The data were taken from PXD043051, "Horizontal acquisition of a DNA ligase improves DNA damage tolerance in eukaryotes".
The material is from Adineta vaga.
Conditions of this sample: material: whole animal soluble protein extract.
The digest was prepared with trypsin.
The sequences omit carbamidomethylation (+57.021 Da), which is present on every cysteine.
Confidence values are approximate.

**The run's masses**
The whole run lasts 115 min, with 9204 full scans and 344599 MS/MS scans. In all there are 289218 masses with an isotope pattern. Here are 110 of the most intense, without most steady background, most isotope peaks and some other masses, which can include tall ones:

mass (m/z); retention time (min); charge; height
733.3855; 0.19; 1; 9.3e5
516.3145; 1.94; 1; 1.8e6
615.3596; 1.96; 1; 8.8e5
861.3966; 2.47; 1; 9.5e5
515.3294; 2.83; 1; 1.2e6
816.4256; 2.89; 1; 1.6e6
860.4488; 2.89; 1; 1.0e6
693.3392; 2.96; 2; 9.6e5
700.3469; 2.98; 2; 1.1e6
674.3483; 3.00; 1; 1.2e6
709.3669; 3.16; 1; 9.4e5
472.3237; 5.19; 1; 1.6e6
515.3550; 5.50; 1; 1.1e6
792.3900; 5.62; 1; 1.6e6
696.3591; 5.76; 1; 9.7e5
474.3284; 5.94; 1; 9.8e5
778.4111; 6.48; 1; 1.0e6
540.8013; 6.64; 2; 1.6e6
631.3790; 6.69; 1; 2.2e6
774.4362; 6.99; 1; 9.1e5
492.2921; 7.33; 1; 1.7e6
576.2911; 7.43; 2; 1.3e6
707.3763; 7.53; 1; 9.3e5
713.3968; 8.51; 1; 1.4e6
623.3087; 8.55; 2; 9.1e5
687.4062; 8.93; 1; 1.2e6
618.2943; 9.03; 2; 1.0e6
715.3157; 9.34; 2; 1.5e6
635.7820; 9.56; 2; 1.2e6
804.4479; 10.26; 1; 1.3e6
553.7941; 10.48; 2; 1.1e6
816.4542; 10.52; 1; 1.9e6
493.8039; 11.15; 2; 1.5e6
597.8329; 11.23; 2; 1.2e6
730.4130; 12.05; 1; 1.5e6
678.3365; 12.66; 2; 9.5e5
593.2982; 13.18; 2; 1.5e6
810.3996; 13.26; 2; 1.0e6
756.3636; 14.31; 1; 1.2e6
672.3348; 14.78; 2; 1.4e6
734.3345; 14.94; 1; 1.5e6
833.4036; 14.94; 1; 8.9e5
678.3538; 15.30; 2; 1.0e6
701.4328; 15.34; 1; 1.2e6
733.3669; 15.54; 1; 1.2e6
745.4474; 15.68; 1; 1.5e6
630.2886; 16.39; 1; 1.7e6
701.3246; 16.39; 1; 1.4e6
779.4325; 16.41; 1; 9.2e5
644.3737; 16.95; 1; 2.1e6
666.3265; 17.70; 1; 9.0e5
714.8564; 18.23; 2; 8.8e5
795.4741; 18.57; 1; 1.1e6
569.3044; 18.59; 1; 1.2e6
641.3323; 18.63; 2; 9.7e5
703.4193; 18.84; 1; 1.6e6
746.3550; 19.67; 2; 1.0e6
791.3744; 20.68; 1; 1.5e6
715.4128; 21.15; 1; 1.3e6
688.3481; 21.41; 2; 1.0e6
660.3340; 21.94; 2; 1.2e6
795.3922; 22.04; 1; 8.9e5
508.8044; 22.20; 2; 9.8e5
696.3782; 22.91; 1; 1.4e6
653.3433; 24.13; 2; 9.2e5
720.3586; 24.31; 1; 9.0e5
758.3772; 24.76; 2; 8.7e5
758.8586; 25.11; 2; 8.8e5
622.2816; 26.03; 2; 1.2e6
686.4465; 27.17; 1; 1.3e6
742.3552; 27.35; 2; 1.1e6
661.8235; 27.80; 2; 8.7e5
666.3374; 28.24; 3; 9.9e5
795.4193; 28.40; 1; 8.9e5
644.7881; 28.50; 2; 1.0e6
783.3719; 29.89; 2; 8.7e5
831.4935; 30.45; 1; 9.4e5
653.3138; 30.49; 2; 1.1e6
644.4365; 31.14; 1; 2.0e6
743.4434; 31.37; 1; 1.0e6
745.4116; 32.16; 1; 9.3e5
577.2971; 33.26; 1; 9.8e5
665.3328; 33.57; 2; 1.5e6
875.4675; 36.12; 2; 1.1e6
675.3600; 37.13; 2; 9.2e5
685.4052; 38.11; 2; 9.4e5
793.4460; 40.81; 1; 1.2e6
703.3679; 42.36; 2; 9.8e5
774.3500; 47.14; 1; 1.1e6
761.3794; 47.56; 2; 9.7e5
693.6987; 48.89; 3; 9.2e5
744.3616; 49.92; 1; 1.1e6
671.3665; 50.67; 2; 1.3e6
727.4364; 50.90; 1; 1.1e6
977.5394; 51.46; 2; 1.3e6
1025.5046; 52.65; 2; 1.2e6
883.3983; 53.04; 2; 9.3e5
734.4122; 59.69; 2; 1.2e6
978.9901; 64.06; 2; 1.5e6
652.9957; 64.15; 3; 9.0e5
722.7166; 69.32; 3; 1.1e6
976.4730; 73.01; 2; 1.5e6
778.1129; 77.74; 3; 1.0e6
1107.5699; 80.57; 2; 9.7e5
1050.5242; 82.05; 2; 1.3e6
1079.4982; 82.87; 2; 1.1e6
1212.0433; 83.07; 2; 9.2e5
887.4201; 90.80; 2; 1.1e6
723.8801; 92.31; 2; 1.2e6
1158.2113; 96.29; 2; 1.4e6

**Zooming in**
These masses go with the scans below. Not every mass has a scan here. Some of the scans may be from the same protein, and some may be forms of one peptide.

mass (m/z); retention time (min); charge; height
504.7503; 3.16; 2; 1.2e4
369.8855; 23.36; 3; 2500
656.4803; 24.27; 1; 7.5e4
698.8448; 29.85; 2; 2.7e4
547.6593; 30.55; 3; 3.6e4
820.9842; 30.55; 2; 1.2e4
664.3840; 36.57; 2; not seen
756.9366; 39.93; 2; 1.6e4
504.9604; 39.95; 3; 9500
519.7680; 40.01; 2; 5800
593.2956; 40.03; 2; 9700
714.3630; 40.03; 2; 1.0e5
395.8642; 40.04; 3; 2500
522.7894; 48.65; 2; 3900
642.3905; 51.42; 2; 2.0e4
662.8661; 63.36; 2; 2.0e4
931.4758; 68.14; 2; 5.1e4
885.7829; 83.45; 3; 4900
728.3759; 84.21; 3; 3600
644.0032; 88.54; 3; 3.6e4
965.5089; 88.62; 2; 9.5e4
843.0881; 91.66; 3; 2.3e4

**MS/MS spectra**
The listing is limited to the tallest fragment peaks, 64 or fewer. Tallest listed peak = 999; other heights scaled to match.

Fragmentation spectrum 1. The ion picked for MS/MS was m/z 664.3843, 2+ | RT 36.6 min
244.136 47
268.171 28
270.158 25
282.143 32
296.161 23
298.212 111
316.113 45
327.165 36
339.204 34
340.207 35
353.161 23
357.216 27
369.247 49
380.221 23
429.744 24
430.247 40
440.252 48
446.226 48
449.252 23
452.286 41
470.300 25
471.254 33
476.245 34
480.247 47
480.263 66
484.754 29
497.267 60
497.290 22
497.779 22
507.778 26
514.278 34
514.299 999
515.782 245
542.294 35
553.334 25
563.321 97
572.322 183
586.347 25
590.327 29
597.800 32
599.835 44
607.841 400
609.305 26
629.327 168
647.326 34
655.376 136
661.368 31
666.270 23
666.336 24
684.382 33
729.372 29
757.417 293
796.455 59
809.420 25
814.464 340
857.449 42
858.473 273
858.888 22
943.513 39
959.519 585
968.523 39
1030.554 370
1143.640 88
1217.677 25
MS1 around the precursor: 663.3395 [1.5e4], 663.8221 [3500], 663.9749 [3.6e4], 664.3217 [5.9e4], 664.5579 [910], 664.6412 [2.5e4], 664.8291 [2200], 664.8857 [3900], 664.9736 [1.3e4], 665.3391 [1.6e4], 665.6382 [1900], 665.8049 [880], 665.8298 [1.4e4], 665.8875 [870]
Best hit: LALATTKDPLER - 0.99
Ion assignments: b3 at 298.212, internal ALAT at 357.216, b4 at 369.247, y7^2 at 429.744, internal TTKD at 446.226, b5-H2O at 452.286, b5 at 470.300, y8-H2O^2 at 471.254, y8^2 at 480.263, y4-NH3 at 497.267, y4 at 514.299, y9^2 at 515.782, b6-H2O at 553.334, y10-H2O^2 at 563.321, y10^2 at 572.322, y11^2 at 607.841, y5 at 629.327, precursor-H2O^2 at 655.376, y6 at 757.417, b8-H2O at 796.455, b8 at 814.464, y7 at 858.473, y8 at 959.519, y9 at 1030.554, y10 at 1143.640

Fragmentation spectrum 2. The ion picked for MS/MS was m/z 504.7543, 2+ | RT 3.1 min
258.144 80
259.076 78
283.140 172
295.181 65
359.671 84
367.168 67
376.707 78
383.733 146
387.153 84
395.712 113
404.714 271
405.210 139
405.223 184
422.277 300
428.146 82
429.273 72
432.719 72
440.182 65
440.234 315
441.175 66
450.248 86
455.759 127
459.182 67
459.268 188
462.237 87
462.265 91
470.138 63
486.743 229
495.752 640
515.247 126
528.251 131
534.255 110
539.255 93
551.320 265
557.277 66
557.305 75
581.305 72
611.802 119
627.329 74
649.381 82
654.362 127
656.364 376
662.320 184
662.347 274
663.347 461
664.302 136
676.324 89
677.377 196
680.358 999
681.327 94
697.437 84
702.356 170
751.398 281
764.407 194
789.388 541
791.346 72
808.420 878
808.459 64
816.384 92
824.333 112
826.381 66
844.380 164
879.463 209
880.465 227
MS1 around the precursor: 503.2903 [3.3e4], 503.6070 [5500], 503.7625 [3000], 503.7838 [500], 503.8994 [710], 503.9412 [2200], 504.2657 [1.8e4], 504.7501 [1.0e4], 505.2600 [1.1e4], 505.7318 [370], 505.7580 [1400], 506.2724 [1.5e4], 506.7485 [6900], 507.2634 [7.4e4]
Best hit: EAGAEEKFK - 0.95
Ion assignments: internal EK at 258.144, internal GAEE at 387.153, y7-H2O^2 at 395.712, y7^2 at 404.714, y3 at 422.277, b5-H2O at 440.182, y8^2 at 440.234, precursor-H2O^2 at 495.752, internal EEKF at 534.255, y4 at 551.320, y5-H2O at 662.347, y5-NH3 at 663.347, y5 at 680.358, y6 at 751.398, y7 at 808.420, b8-H2O at 844.380, y8 at 879.463, y8 13C at 880.465

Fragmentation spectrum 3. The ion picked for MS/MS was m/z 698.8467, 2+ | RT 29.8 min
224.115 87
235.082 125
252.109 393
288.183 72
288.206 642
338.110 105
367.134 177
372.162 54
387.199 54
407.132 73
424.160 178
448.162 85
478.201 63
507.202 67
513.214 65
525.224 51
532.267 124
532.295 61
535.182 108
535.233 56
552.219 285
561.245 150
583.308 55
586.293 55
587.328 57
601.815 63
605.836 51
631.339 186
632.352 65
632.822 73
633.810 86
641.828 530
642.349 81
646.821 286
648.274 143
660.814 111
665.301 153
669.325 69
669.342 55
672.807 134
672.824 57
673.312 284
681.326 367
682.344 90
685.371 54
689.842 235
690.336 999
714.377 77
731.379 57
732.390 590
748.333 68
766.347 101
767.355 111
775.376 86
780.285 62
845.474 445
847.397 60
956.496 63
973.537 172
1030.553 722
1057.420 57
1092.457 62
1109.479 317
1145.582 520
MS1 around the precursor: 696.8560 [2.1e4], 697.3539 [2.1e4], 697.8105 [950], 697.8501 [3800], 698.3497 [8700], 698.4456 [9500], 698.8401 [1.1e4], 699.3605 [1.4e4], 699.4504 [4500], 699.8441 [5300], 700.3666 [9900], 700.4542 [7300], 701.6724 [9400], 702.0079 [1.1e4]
Best hit: NHDGQITVEDLR - 0.99
Ion assignments: a2 at 224.115, b2-NH3 at 235.082, b2 at 252.109, y2 at 288.206, b3 at 367.134, b4-NH3 at 407.132, b4 at 424.160, y4 at 532.267, b5-NH3 at 535.182, b5 at 552.219, y5 at 631.339, y11-H2O^2 at 632.822, y11^2 at 641.828, b6-NH3 at 648.274, b6 at 665.301, precursor-H2O^2 at 689.842, precursor-NH3^2 at 690.336, y6-H2O at 714.377, y6 at 732.390, b7-H2O at 748.333, b7 at 766.347, y7 at 845.474, b8-H2O at 847.397, y8-NH3 at 956.496, y8 at 973.537, y9 at 1030.553, b10-NH3 at 1092.457, b10 at 1109.479, y10 at 1145.582

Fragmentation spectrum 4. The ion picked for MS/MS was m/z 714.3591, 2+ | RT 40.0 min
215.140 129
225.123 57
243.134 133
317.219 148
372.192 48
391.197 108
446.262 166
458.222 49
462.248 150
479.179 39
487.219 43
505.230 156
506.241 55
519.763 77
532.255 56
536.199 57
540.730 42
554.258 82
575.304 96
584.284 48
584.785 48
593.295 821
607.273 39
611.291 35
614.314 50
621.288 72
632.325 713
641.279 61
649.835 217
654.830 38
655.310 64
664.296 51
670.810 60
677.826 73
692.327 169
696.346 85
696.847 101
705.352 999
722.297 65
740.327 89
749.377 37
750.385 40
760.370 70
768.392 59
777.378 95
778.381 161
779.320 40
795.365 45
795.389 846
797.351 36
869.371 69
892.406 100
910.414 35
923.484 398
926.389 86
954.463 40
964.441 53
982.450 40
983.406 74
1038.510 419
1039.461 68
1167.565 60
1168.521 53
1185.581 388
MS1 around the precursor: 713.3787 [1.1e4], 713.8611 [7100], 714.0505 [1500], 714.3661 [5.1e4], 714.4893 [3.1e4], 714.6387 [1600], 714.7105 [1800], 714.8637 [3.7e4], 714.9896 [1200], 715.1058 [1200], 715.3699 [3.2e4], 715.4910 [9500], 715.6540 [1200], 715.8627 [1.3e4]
Best hit: EIFDKYGEEGLK - 0.99
Ion assignments: a2 at 215.140, b2-H2O at 225.123, b2 at 243.134, y3 at 317.219, b3-H2O at 372.192, internal FDK at 391.197, y4 at 446.262, y8^2 at 462.248, internal YGEE at 479.179, b4-H2O at 487.219, b4 at 505.230, y9^2 at 519.763, internal FDKY at 554.258, y5 at 575.304, y10-H2O^2 at 584.284, y10-NH3^2 at 584.785, y10^2 at 593.295, y6-H2O at 614.314, y6 at 632.325, y11^2 at 649.835, precursor-H2O^2 at 705.352, y7-H2O at 777.378, b6-H2O at 778.381, y7 at 795.389, y8 at 923.484, a8 at 954.463, b8-H2O at 964.441, b8 at 982.450, y9 at 1038.510, y10-H2O at 1167.565, b10 at 1168.521, y10 at 1185.581

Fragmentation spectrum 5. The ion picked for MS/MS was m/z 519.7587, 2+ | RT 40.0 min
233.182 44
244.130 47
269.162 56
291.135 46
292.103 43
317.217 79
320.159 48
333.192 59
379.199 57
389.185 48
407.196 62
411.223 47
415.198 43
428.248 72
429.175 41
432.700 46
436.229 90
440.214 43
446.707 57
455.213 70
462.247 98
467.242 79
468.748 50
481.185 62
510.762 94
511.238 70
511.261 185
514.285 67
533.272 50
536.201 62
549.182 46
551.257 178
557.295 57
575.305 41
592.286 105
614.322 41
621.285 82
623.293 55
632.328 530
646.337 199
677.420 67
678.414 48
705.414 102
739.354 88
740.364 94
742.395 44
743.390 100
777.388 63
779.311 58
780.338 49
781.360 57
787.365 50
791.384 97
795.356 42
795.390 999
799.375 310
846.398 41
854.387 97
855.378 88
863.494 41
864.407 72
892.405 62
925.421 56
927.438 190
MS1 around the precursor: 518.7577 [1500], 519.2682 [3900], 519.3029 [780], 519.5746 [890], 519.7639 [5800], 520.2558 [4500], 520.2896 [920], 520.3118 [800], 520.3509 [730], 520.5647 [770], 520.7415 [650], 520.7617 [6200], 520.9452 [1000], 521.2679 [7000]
Against scan 4, this peptide measures about 389.20 Da lighter. The two peak together, so the shorter may have broken off the longer in the ion source. Shared peaks include scan 4's y3, y5, y6, y7 and y8^2.
Best hit: DKYGEEGLK - 0.70 or DKYEADAVK - 0.30
Different peptides fit this precursor.
Ion assignments for the first candidate: b2 at 244.130, y3 at 317.217, a3 at 379.199, b3-H2O at 389.185, b3 at 407.196, y4-H2O at 428.248, b8^2 at 446.707, y8^2 at 462.247, precursor-H2O^2 at 510.762, y5-H2O at 557.295, y5 at 575.305, y6-H2O at 614.322, y6 at 632.328, y7-H2O at 777.388, y7 at 795.390, a8 at 864.407, b8 at 892.405

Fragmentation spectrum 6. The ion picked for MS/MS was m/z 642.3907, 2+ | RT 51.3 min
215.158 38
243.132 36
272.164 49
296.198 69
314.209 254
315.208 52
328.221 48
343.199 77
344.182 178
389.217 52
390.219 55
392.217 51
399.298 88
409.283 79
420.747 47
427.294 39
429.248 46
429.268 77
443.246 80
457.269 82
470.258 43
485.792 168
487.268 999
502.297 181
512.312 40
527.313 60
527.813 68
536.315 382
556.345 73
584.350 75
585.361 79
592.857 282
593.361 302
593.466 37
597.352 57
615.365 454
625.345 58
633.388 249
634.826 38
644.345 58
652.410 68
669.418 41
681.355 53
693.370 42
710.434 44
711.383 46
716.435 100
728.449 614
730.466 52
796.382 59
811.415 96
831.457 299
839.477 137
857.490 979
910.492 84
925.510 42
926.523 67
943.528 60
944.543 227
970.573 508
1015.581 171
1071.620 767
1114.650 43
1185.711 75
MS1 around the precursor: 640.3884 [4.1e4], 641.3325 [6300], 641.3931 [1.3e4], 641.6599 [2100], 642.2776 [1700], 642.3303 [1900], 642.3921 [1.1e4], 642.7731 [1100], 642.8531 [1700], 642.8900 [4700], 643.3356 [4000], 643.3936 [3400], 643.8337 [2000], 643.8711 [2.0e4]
Best hit: VLTIEIKPGWK - 0.99
Ion assignments: b3-H2O at 296.198, b3 at 314.209, internal LTI at 328.221, internal TIE at 344.182, y3 at 390.219, a4 at 399.298, b4-H2O at 409.283, b4 at 427.294, y7^2 at 429.248, internal LTIE at 457.269, y8^2 at 485.792, y4 at 487.268, y9-H2O^2 at 527.313, y9-H2O^2 13C at 527.813, y9^2 at 536.315, y10-NH3^2 at 584.350, y10^2 at 592.857, y10^2 13C at 593.361, y5 at 615.365, precursor-H2O^2 at 633.388, b6 at 669.418, y6 at 728.449, y7-H2O at 839.477, y7 at 857.490, y8 at 970.573, y9 at 1071.620

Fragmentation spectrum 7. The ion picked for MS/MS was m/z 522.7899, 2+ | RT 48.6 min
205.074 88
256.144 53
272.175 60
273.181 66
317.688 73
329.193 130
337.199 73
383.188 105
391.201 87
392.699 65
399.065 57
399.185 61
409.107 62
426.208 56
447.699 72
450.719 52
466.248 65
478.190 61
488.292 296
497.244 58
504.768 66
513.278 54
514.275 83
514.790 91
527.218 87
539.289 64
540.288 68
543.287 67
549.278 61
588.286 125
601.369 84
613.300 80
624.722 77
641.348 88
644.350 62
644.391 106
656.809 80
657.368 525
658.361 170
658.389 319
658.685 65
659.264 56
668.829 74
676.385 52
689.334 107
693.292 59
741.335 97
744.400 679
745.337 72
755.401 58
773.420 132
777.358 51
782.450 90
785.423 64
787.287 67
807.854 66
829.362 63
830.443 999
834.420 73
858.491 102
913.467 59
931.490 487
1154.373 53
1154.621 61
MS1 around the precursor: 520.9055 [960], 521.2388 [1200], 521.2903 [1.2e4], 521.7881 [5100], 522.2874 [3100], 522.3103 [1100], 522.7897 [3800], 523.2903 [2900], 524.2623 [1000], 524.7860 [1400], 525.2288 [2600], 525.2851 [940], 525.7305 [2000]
Best hit: LTGDGLPFPK - 0.98
Ion assignments: y9^2 at 466.248, y4 at 488.292, precursor-NH3^2 at 514.275, b6-H2O at 539.289, y5 at 601.369, y6 at 658.389, y7-H2O at 755.401, y7 at 773.420, y8 at 830.443, y9-H2O at 913.467, y9 at 931.490

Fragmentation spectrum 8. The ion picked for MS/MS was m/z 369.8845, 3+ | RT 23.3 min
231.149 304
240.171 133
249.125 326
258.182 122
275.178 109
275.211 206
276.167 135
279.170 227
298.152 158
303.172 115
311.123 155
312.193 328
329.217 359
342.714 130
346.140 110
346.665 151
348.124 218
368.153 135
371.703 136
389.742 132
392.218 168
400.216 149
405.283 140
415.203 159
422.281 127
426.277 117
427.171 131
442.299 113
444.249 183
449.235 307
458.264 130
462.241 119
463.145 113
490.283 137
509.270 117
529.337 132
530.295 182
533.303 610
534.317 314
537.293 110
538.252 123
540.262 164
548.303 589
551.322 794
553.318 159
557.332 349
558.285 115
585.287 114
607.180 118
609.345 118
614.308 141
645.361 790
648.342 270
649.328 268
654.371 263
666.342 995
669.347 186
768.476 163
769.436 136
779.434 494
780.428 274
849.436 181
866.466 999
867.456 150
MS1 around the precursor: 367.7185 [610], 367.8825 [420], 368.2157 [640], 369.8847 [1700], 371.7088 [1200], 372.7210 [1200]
Best hit: unknown

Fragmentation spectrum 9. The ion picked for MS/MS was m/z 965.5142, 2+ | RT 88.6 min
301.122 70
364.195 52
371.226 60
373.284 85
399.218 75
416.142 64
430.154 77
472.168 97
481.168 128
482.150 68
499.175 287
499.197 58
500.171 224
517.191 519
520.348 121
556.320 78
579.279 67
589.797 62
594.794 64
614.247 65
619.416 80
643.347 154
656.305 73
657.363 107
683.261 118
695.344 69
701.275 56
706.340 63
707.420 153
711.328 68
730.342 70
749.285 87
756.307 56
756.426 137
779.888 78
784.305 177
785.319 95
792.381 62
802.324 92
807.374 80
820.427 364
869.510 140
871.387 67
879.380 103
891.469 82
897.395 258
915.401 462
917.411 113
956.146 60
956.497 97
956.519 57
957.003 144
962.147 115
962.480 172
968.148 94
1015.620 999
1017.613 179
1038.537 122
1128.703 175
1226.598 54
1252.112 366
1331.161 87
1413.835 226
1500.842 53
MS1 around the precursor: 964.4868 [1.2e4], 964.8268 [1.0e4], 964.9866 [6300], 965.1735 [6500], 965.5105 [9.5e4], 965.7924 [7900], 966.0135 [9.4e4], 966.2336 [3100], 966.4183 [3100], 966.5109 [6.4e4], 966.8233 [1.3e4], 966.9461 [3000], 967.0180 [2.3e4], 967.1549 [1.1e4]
Best hit: EGDQSPSTIPADIVFIIK - 0.99
Ion assignments: y3 at 373.284, b4 at 430.154, b5-H2O at 499.175, b5-NH3 at 500.171, b5 at 517.191, y4 at 520.348, b6 at 614.247, y5 at 619.416, internal PADIVF at 643.347, b7-H2O at 683.261, b7 at 701.275, y13^2 at 707.420, b8-H2O at 784.305, b8 at 802.324, b9-H2O at 897.395, b9 at 915.401, precursor-H2O^2 at 956.497, precursor-NH3^2 at 957.003, y9 at 1015.620, y10 at 1128.703, y13 at 1413.835, y14 at 1500.842

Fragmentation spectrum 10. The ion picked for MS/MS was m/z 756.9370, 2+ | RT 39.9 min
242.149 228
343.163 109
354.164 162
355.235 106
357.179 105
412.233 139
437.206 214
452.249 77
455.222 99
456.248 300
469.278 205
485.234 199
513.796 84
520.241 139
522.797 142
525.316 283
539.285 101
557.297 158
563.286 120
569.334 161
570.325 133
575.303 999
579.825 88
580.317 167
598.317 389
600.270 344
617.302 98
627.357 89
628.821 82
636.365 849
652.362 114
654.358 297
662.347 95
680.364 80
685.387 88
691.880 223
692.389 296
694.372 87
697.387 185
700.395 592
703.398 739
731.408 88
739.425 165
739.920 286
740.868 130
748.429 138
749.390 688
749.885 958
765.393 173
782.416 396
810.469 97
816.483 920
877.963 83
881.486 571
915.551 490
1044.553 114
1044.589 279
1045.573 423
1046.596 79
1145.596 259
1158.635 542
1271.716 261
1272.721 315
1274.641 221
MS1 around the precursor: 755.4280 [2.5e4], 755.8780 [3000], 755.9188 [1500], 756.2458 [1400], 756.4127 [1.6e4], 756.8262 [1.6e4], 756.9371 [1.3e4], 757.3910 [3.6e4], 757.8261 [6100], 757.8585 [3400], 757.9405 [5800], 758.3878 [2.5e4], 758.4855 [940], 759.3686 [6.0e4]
Best hit: LQLNEVIKPTTEK - 0.99
Ion assignments: b2 at 242.149, internal NEV at 343.163, b3 at 355.235, internal LNE at 357.179, b4-NH3 at 452.249, internal LNEV at 456.248, b4 at 469.278, internal QLNE at 485.234, y9-H2O^2 at 513.796, y9^2 at 522.797, y5-H2O at 557.297, a5 at 570.325, y5 at 575.303, y10^2 at 579.825, b5-H2O at 580.317, b5 at 598.317, y11-H2O^2 at 627.357, y11^2 at 636.365, b6-NH3 at 680.364, y6-H2O at 685.387, y12-NH3^2 at 691.880, b6 at 697.387, y12^2 at 700.395, y6 at 703.398, precursor-NH3^2 at 748.429, b7 at 810.469, y7 at 816.483, y8 at 915.551, y9 at 1044.589, y10 at 1158.635, y11 at 1271.716, y11 13C at 1272.721

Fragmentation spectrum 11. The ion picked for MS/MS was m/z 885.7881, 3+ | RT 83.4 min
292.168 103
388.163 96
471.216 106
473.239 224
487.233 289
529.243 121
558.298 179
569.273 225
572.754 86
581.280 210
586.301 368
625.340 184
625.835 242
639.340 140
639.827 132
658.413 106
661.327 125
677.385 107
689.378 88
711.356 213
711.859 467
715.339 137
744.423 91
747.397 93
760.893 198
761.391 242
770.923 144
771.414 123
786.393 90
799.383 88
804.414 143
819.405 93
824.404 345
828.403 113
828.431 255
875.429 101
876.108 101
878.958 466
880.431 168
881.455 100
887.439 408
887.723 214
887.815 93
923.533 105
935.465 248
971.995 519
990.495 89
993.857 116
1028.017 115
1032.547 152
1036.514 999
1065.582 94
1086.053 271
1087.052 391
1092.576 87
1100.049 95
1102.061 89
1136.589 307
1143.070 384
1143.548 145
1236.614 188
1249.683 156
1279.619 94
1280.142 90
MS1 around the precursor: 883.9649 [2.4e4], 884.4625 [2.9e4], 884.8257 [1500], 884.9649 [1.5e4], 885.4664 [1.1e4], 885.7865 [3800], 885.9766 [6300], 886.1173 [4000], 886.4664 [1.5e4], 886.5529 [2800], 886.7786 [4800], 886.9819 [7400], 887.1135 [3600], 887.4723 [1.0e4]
Best hit: KTQDPPVEHELFVSLEEIASGTTK - 0.90
Ion assignments: b4 at 473.239, b10^2 at 581.280, y7 at 677.385, b12^2 at 711.356, b13^2 at 760.893, b13^2 13C at 761.391, b14^2 at 804.414, y9 at 935.465, b10-H2O at 1143.548

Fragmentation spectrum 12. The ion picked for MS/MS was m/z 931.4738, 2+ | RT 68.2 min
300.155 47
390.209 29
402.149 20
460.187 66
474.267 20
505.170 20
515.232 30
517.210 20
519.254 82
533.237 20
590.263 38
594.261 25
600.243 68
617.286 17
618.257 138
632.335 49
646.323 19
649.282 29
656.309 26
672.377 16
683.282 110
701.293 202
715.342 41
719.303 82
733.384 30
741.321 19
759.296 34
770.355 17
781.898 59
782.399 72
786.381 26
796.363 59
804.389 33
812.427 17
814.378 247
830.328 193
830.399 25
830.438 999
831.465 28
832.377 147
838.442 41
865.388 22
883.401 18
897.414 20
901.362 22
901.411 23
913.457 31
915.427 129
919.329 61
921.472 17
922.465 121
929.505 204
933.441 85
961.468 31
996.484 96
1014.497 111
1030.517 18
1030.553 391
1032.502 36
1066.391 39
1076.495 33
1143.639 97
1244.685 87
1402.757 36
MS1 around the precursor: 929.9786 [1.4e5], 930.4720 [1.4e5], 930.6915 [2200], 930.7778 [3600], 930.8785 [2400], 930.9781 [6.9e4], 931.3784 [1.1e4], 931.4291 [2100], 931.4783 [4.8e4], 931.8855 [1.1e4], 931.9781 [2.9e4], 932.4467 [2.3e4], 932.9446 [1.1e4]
Best hit: DALCGTTITVPTLEQSR - 0.99
Ion assignments: b3 at 300.155, y3 at 390.209, b4 at 460.187, b5 at 517.210, y4 at 519.254, a6 at 590.263, b6-H2O at 600.243, b6 at 618.257, y5 at 632.335, b7-H2O at 701.293, b7 at 719.303, y6 at 733.384, y14^2 at 781.898, y14^2 13C at 782.399, y7-H2O at 812.427, b8-H2O at 814.378, y7 at 830.438, y15^2 at 838.442, b9-H2O at 915.427, precursor-H2O^2 at 922.465, y8 at 929.505, b9 at 933.441, b10-H2O at 1014.497, y9 at 1030.553, b10 at 1032.502, y10 at 1143.639, y11 at 1244.685, y13 at 1402.757

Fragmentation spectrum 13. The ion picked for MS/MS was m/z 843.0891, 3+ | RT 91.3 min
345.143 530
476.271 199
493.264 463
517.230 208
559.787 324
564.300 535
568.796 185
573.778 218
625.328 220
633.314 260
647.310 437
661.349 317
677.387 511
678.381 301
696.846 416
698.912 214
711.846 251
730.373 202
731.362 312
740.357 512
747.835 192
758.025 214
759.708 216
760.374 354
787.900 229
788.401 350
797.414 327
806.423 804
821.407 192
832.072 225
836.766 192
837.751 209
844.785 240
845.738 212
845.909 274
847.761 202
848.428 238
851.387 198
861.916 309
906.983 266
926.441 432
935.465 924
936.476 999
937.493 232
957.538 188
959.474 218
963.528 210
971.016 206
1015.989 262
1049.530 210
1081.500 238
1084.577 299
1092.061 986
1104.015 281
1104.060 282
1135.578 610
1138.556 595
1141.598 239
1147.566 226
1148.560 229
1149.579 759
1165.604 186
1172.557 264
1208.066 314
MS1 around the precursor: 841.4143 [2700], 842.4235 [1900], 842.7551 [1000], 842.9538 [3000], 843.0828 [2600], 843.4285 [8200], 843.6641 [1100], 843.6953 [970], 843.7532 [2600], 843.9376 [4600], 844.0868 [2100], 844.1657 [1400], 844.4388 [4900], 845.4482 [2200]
Against scan 11, the neutral mass is about 128.10 Da lighter. Recurring here: scan 11's y7 and y9. Moved by the same mass, divided by the ion's charge: that scan's b4 to 345.143 (b3 here), b10^2 to 517.230 (b9^2 here), b12^2 to 647.310 (b11^2 here), b13^2 to 696.846 (b12^2 here), b14^2 to 740.357 (b13^2 here).
Best hit: TQDPPVEHELFVSLEEIASGTTK - 0.99
Ion assignments: b3 at 345.143, y5 at 493.264, b9^2 at 517.230, y11-NH3^2 at 559.787, y6 at 564.300, b10^2 at 573.778, b11^2 at 647.310, y7 at 677.387, b12^2 at 696.846, b13-H2O^2 at 731.362, b13^2 at 740.357, b14-H2O^2 at 787.900, y8-H2O at 788.401, y8 at 806.423, y9 at 935.465, y17-H2O^2 at 936.476, b20-NH3^2 at 1081.500, y20^2 at 1092.061, y11 at 1135.578, y21^2 at 1149.579

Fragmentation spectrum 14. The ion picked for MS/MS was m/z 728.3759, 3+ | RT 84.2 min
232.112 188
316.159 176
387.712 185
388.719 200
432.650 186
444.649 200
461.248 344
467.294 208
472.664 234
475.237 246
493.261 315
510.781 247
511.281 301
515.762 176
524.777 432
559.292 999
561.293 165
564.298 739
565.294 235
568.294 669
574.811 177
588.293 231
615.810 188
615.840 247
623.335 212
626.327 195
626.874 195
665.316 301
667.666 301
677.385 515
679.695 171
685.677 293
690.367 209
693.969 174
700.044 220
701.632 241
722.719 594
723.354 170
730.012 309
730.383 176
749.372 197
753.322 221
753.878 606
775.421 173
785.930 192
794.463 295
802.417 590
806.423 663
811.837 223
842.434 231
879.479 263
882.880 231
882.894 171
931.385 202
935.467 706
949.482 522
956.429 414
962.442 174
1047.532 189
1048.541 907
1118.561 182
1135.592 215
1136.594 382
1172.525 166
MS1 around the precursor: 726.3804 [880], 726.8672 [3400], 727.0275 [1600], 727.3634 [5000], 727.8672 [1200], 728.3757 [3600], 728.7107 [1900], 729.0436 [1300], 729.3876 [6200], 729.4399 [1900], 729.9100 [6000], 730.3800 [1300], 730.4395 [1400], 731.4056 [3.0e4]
Compared with scan 13, the neutral mass is about 344.14 Da lighter. The peaks in common include scan 13's y5, y6, y7, y8 and y9. Moved by the same mass, divided by the ion's charge: scan 13's b11^2 to 475.237 (b8^2 here), b12^2 to 524.777 (b9^2 here), b13^2 to 568.294 (b10^2 here).
Best hit: PPVEHELFVSLEEIASGTTK - 0.90
Ion assignments: b8^2 at 475.237, y5 at 493.261, b9-H2O^2 at 515.762, b9^2 at 524.777, b10-H2O^2 at 559.292, y6 at 564.298, b10^2 at 568.294, b11-H2O^2 at 615.840, y7 at 677.385, b13^2 at 753.878, b7 at 802.417, y8 at 806.423, y9 at 935.467, b8 at 949.482, b9 at 1048.541, y11-NH3 at 1118.561, b10 at 1135.592

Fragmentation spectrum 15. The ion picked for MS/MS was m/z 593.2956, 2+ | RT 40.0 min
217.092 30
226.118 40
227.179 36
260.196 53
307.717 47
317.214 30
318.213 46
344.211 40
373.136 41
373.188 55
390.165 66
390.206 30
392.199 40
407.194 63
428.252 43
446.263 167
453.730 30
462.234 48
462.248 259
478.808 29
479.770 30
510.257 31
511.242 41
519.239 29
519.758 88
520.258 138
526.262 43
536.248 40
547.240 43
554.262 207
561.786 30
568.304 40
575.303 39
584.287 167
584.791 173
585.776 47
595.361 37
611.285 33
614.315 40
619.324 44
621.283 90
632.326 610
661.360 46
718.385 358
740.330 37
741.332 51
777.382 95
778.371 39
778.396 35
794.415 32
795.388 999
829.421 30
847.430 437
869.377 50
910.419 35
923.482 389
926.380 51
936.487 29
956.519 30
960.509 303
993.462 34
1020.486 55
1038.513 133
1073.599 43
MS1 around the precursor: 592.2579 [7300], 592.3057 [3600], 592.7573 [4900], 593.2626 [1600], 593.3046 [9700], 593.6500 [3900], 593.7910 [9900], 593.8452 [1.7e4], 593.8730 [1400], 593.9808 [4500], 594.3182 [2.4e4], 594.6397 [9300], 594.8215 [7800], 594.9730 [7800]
Compared with scan 4, the neutral mass is about 242.13 Da lighter. Recurring here: scan 4's y4, y5, y6, y7, y8, y8^2, y9 and y9^2. Moved by the same mass: that scan's b8 to 740.330 (b6 here), b10 to 926.380 (b8 here).
Best hit: FDKYGEEGLK - 0.99
Ion assignments: y2 at 260.196, y3 at 317.214, internal GEEG at 373.136, b3-H2O at 373.188, internal DKY at 407.194, y4-H2O at 428.252, y4 at 446.263, y8-NH3^2 at 453.730, y8^2 at 462.248, b9-H2O^2 at 511.242, y9^2 at 519.758, b4-H2O at 536.248, b4 at 554.262, y5 at 575.303, precursor-H2O^2 at 584.287, precursor-NH3^2 at 584.791, b5 at 611.285, y6-H2O at 614.315, y6 at 632.326, b6 at 740.330, y7-H2O at 777.382, y7-NH3 at 778.371, y7 at 795.388, b7 at 869.377, y8 at 923.482, b8 at 926.380, y9-H2O at 1020.486, y9 at 1038.513

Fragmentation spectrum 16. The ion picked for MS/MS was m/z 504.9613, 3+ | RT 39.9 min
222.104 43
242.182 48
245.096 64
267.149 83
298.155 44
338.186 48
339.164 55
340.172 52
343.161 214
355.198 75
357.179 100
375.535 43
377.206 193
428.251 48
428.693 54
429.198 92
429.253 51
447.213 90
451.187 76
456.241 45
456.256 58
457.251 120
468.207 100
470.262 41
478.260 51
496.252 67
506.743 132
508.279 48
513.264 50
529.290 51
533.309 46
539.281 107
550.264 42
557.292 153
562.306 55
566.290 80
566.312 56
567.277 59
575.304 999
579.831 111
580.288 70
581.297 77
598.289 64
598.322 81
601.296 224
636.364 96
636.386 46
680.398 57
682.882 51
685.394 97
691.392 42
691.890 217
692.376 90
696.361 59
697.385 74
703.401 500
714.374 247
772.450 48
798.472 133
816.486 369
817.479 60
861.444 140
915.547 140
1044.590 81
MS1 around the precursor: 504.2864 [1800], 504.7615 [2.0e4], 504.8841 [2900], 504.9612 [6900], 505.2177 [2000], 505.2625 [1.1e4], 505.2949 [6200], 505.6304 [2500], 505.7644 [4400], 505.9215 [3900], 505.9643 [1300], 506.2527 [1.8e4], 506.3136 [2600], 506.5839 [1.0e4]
The same neutral mass as scan 10, at another charge and at about the same time. Recurring here: scan 10's b6, y5, y6, y7, y8, y9, y10^2 and y11^2.
Best hit: LQLNEVIKPTTEK - 0.99
Ion assignments: internal NEV at 343.161, internal LNE at 357.179, y3 at 377.206, internal KPTT at 428.251, internal PTTE at 429.198, y4 at 478.260, y5-H2O at 557.292, y5 at 575.304, y10^2 at 579.831, b5-NH3 at 581.297, b5 at 598.322, y11^2 at 636.364, y6-H2O at 685.394, y12-H2O^2 at 691.392, y12-NH3^2 at 691.890, b6 at 697.385, y6 at 703.401, y7-H2O at 798.472, y7 at 816.486, y8 at 915.547, y9 at 1044.590

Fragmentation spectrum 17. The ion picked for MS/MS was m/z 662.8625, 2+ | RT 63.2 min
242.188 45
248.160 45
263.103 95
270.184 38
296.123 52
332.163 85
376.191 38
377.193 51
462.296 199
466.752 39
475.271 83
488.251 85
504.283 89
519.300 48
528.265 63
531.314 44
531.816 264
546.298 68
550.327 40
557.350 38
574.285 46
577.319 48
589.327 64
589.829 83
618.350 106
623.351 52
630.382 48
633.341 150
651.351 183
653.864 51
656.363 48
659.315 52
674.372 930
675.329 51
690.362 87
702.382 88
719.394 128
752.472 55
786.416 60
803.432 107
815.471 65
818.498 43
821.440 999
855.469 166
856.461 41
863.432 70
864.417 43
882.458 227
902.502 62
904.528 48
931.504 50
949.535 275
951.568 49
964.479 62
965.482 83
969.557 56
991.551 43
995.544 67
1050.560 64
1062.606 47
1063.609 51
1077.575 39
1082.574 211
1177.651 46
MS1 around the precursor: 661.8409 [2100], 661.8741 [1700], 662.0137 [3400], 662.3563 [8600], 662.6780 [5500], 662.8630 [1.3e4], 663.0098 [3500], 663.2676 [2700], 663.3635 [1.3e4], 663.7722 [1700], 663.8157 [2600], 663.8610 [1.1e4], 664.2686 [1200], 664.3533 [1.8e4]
Best hit: FDIKFPDTLTK - 0.99
Ion assignments: internal IK at 242.188, y2 at 248.160, b2 at 263.103, b3 at 376.191, y4 at 462.296, y8^2 at 475.271, internal KFPD at 488.251, b4 at 504.283, internal PDTLT at 528.265, y9^2 at 531.816, y5 at 577.319, y10^2 at 589.327, y10^2 13C at 589.829, b5-H2O at 633.341, b5 at 651.351, precursor-H2O^2 at 653.864, y6-H2O at 656.363, y6 at 674.372, y7-H2O at 803.432, y7 at 821.440, b7 at 863.432, y8 at 949.535, b8 at 964.479, b9 at 1077.575, y10 at 1177.651

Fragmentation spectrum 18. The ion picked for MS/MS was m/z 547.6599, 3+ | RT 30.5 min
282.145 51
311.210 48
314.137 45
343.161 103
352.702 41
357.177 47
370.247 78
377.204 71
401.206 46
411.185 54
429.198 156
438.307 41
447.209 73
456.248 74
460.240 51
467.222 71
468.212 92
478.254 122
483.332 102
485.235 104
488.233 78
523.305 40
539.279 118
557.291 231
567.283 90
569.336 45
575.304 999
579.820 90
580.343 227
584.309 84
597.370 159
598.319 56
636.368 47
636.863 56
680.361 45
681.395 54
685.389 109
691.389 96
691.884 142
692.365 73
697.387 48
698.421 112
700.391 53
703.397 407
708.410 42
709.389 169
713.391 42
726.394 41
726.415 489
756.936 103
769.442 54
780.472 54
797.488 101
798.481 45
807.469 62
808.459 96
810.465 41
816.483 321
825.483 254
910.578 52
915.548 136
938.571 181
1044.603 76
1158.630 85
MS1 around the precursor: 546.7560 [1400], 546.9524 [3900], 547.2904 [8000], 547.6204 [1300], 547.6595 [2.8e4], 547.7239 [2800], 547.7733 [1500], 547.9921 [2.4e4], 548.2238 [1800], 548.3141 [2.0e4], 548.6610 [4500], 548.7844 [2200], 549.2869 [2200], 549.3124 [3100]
Against scan 16, the neutral mass is about 128.10 Da heavier. Shared peaks include scan 16's y4, y5, y6, y7, y8, y9, y10^2 and y11^2. Moved by the same mass: that scan's b5 to 726.415 (b6 here), b6 to 825.483 (b7 here).
Best hit: KLQLNEVIKPTTEK - 0.99
Ion assignments: internal NEV at 343.161, internal LNE at 357.177, b3 at 370.247, y3 at 377.204, internal PTTE at 429.198, internal VIKP at 438.307, internal LNEV at 456.248, y4-H2O at 460.240, y4 at 478.254, b4 at 483.332, internal QLNE at 485.235, y5-H2O at 557.291, y5 at 575.304, y10^2 at 579.820, b5-NH3 at 580.343, b5 at 597.370, y11^2 at 636.368, y6-H2O at 685.389, y12-H2O^2 at 691.389, y12-NH3^2 at 691.884, a6 at 698.421, y12^2 at 700.391, y6 at 703.397, b6-H2O at 708.410, b6-NH3 at 709.389, b6 at 726.415, y13^2 at 756.936, a7 at 797.488, y7-H2O at 798.481, b7-H2O at 807.469, b7-NH3 at 808.459, y7 at 816.483, b7 at 825.483, a8 at 910.578, y8 at 915.548, b8 at 938.571, y9 at 1044.603, y10 at 1158.630

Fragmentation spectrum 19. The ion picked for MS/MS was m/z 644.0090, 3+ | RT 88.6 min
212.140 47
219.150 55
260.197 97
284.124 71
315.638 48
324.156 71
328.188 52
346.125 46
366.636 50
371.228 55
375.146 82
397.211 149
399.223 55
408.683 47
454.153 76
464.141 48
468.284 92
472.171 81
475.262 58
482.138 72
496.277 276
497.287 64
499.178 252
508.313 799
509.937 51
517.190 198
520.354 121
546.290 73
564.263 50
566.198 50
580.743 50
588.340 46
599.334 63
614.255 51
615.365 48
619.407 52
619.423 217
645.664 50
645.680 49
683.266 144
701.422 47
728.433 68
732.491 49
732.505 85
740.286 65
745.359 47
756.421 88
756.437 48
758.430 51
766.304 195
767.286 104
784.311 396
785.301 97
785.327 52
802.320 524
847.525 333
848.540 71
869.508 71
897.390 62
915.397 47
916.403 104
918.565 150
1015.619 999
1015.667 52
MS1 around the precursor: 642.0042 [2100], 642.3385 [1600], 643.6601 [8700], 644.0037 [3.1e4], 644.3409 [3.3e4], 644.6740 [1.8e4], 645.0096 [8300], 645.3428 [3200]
Same neutral mass as scan 9, in a different charge state and at about the same time. Recurring here: scan 9's b5, b8, b9, y4, y5 and y9.
Best hit: EGDQSPSTIPADIVFIIK - 0.99
Ion assignments: y2 at 260.197, internal PAD at 284.124, internal DIV at 328.188, internal IPAD at 397.211, internal PSTI at 399.223, internal PSTIP at 496.277, b5-H2O at 499.178, y9^2 at 508.313, b5 at 517.190, y4 at 520.354, y5 at 619.423, b7-H2O at 683.266, y6 at 732.505, b8-H2O at 784.311, b8-NH3 at 785.301, b8 at 802.320, y7 at 847.525, b9-H2O at 897.390, b9 at 915.397, y8 at 918.565, y9 at 1015.619

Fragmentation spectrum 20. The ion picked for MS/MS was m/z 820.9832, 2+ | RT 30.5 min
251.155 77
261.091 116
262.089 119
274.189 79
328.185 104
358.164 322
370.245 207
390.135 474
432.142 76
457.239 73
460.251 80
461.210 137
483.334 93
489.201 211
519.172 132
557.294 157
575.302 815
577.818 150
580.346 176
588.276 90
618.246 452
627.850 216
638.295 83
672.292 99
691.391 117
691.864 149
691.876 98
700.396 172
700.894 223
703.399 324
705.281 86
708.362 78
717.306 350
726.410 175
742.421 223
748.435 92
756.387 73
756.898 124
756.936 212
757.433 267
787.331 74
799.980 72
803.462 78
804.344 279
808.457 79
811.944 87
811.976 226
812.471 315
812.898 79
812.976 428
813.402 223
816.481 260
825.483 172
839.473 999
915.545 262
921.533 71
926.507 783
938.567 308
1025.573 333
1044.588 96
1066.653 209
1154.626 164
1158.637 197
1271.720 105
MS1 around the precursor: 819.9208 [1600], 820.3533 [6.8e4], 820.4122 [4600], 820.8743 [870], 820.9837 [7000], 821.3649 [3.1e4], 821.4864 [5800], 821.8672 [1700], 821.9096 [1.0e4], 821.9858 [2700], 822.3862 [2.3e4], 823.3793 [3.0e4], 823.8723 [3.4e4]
The same neutral mass as scan 18, in a different charge state and at about the same time. Recurring here: that scan's y5, y6, y7, y8, y9, y10, y12^2 and y13^2.
Best hit: KLQLNEVIKPTTEK - 0.99
Ion assignments: b3 at 370.245, b4 at 483.334, y5-H2O at 557.294, y5 at 575.302, b5-NH3 at 580.346, y11-NH3^2 at 627.850, y12-H2O^2 at 691.391, y12-NH3^2 at 691.876, y12^2 at 700.396, y12^2 13C at 700.894, y6 at 703.399, b6 at 726.410, y13^2 at 756.936, y13^2 13C at 757.433, b7-NH3 at 808.457, precursor-H2O^2 at 811.976, precursor-NH3^2 at 812.471, precursor-NH3^2 13C at 812.976, y7 at 816.481, b7 at 825.483, y8 at 915.545, b8-NH3 at 921.533, b8 at 938.567, y9 at 1044.588, b9 at 1066.653, y10 at 1158.637, y11 at 1271.720

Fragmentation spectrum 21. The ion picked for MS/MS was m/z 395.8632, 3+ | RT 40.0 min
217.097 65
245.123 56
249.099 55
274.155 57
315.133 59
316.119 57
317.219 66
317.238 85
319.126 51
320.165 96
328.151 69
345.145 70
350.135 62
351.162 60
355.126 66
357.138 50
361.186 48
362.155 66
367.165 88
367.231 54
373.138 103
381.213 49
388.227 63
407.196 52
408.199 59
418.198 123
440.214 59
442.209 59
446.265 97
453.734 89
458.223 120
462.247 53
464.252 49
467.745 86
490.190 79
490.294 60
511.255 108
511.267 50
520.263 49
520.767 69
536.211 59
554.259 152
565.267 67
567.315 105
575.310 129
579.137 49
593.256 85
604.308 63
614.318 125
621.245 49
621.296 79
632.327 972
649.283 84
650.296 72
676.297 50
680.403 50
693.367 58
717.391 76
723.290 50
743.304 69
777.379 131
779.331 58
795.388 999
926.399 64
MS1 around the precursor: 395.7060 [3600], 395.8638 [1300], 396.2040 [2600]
Same neutral mass as scan 15, at another charge and at about the same time. Shared peaks include that scan's b4, b8, y3, y4, y5, y6, y7 and y8^2.
Best hit: FDKYGEEGLK - 0.99
Ion assignments: y3 at 317.219, internal YGE at 350.135, b6-NH3^2 at 362.155, internal GEEG at 373.138, internal DKY at 407.196, y4 at 446.265, y8-NH3^2 at 453.734, y8^2 at 462.247, y9-NH3^2 at 511.255, b4 at 554.259, y5 at 575.310, y6-H2O at 614.318, y6 at 632.327, b6-NH3 at 723.290, y7-H2O at 777.379, y7 at 795.388, b8 at 926.399

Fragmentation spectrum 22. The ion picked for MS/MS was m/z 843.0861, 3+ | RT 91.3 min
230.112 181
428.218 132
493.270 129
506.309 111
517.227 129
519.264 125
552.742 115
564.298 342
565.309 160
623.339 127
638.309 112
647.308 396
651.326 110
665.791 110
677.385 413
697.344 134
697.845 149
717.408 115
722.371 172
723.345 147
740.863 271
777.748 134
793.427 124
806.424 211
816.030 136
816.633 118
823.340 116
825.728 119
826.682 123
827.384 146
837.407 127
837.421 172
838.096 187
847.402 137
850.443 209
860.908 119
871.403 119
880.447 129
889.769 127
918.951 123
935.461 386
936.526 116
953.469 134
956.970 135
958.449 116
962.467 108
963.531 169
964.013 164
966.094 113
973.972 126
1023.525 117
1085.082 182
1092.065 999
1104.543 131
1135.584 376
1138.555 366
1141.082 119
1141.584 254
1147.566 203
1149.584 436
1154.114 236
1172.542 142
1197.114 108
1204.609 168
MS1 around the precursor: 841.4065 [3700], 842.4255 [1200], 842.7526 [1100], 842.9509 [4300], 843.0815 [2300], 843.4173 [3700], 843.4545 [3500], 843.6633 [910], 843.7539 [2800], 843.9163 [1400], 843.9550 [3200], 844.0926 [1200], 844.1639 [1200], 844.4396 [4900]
The same precursor as scan 13 and at about the same time. Recurring here: that scan's y5, y6, y7, y8, y9, y11, y20^2 and y21^2.
Best hit: TQDPPVEHELFVSLEEIASGTTK - 0.99
Ion assignments: b2 at 230.112, y5 at 493.270, b9^2 at 517.227, y6 at 564.298, b6 at 638.309, b11^2 at 647.308, y7 at 677.385, y8 at 806.424, precursor-NH3^3 at 837.421, y9 at 935.461, b17-NH3^2 at 973.972, y20^2 at 1092.065, y11 at 1135.584, y21-NH3^2 at 1141.082, y21-NH3^2 13C at 1141.584, y21^2 at 1149.584, y22-H2O^2 at 1204.609

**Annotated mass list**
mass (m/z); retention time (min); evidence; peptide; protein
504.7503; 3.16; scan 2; EAGAEEKFK; Uncharacterized protein (A0A814VIQ7)
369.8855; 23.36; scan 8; not assigned; -
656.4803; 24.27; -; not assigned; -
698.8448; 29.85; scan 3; NHDGQITVEDLR; Uncharacterized protein (A0A814VIQ7)
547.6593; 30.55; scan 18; KLQLNEVIKPTTEK; Uncharacterized protein (A0A814VIQ7)
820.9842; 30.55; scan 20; KLQLNEVIKPTTEK; Uncharacterized protein (A0A814VIQ7)
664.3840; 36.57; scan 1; LALATTKDPLER; Uncharacterized protein (A0A814VIQ7)
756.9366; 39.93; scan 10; LQLNEVIKPTTEK; Uncharacterized protein (A0A814VIQ7)
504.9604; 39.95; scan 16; LQLNEVIKPTTEK; Uncharacterized protein (A0A814VIQ7)
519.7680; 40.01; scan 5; DKYGEEGLK (uncertain); Uncharacterized protein (A0A814VIQ7), if the peptide is right
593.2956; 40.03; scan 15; FDKYGEEGLK; Uncharacterized protein (A0A814VIQ7)
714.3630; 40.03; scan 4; EIFDKYGEEGLK; Uncharacterized protein (A0A814VIQ7)
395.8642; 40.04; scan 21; FDKYGEEGLK; Uncharacterized protein (A0A814VIQ7)
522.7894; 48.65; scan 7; LTGDGLPFPK; Uncharacterized protein (A0A814VIQ7)
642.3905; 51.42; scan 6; VLTIEIKPGWK; Uncharacterized protein (A0A814VIQ7)
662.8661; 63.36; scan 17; FDIKFPDTLTK; Uncharacterized protein (A0A814VIQ7)
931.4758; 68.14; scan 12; DALCGTTITVPTLEQSR; Uncharacterized protein (A0A814VIQ7)
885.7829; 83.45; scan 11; KTQDPPVEHELFVSLEEIASGTTK; Uncharacterized protein (A0A814VIQ7)
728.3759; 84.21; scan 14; PPVEHELFVSLEEIASGTTK; Uncharacterized protein (A0A814VIQ7)
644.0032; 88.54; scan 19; EGDQSPSTIPADIVFIIK; Uncharacterized protein (A0A814VIQ7)
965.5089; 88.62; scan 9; EGDQSPSTIPADIVFIIK; Uncharacterized protein (A0A814VIQ7)
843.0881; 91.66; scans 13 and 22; TQDPPVEHELFVSLEEIASGTTK; Uncharacterized protein (A0A814VIQ7)

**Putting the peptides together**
- Scans 1, 2, 3, 4, 6, 7, 9, 10, 11, 12, 13, 14, 15, 16, 17, 18, 19, 20, 21 and 22: 15 peptides of Uncharacterized protein (XAT740_LOCUS22985, A0A814VIQ7, Adineta ricciae). These scans cover residues 16-27, 125-136, 969-977, 993-1004, 1089-1112, 1134-1144, 1154-1171, 1195-1211, 1214-1227, 1229-1238 and 1250-1260 of its 1272 residues. Scan 5 may belong here too.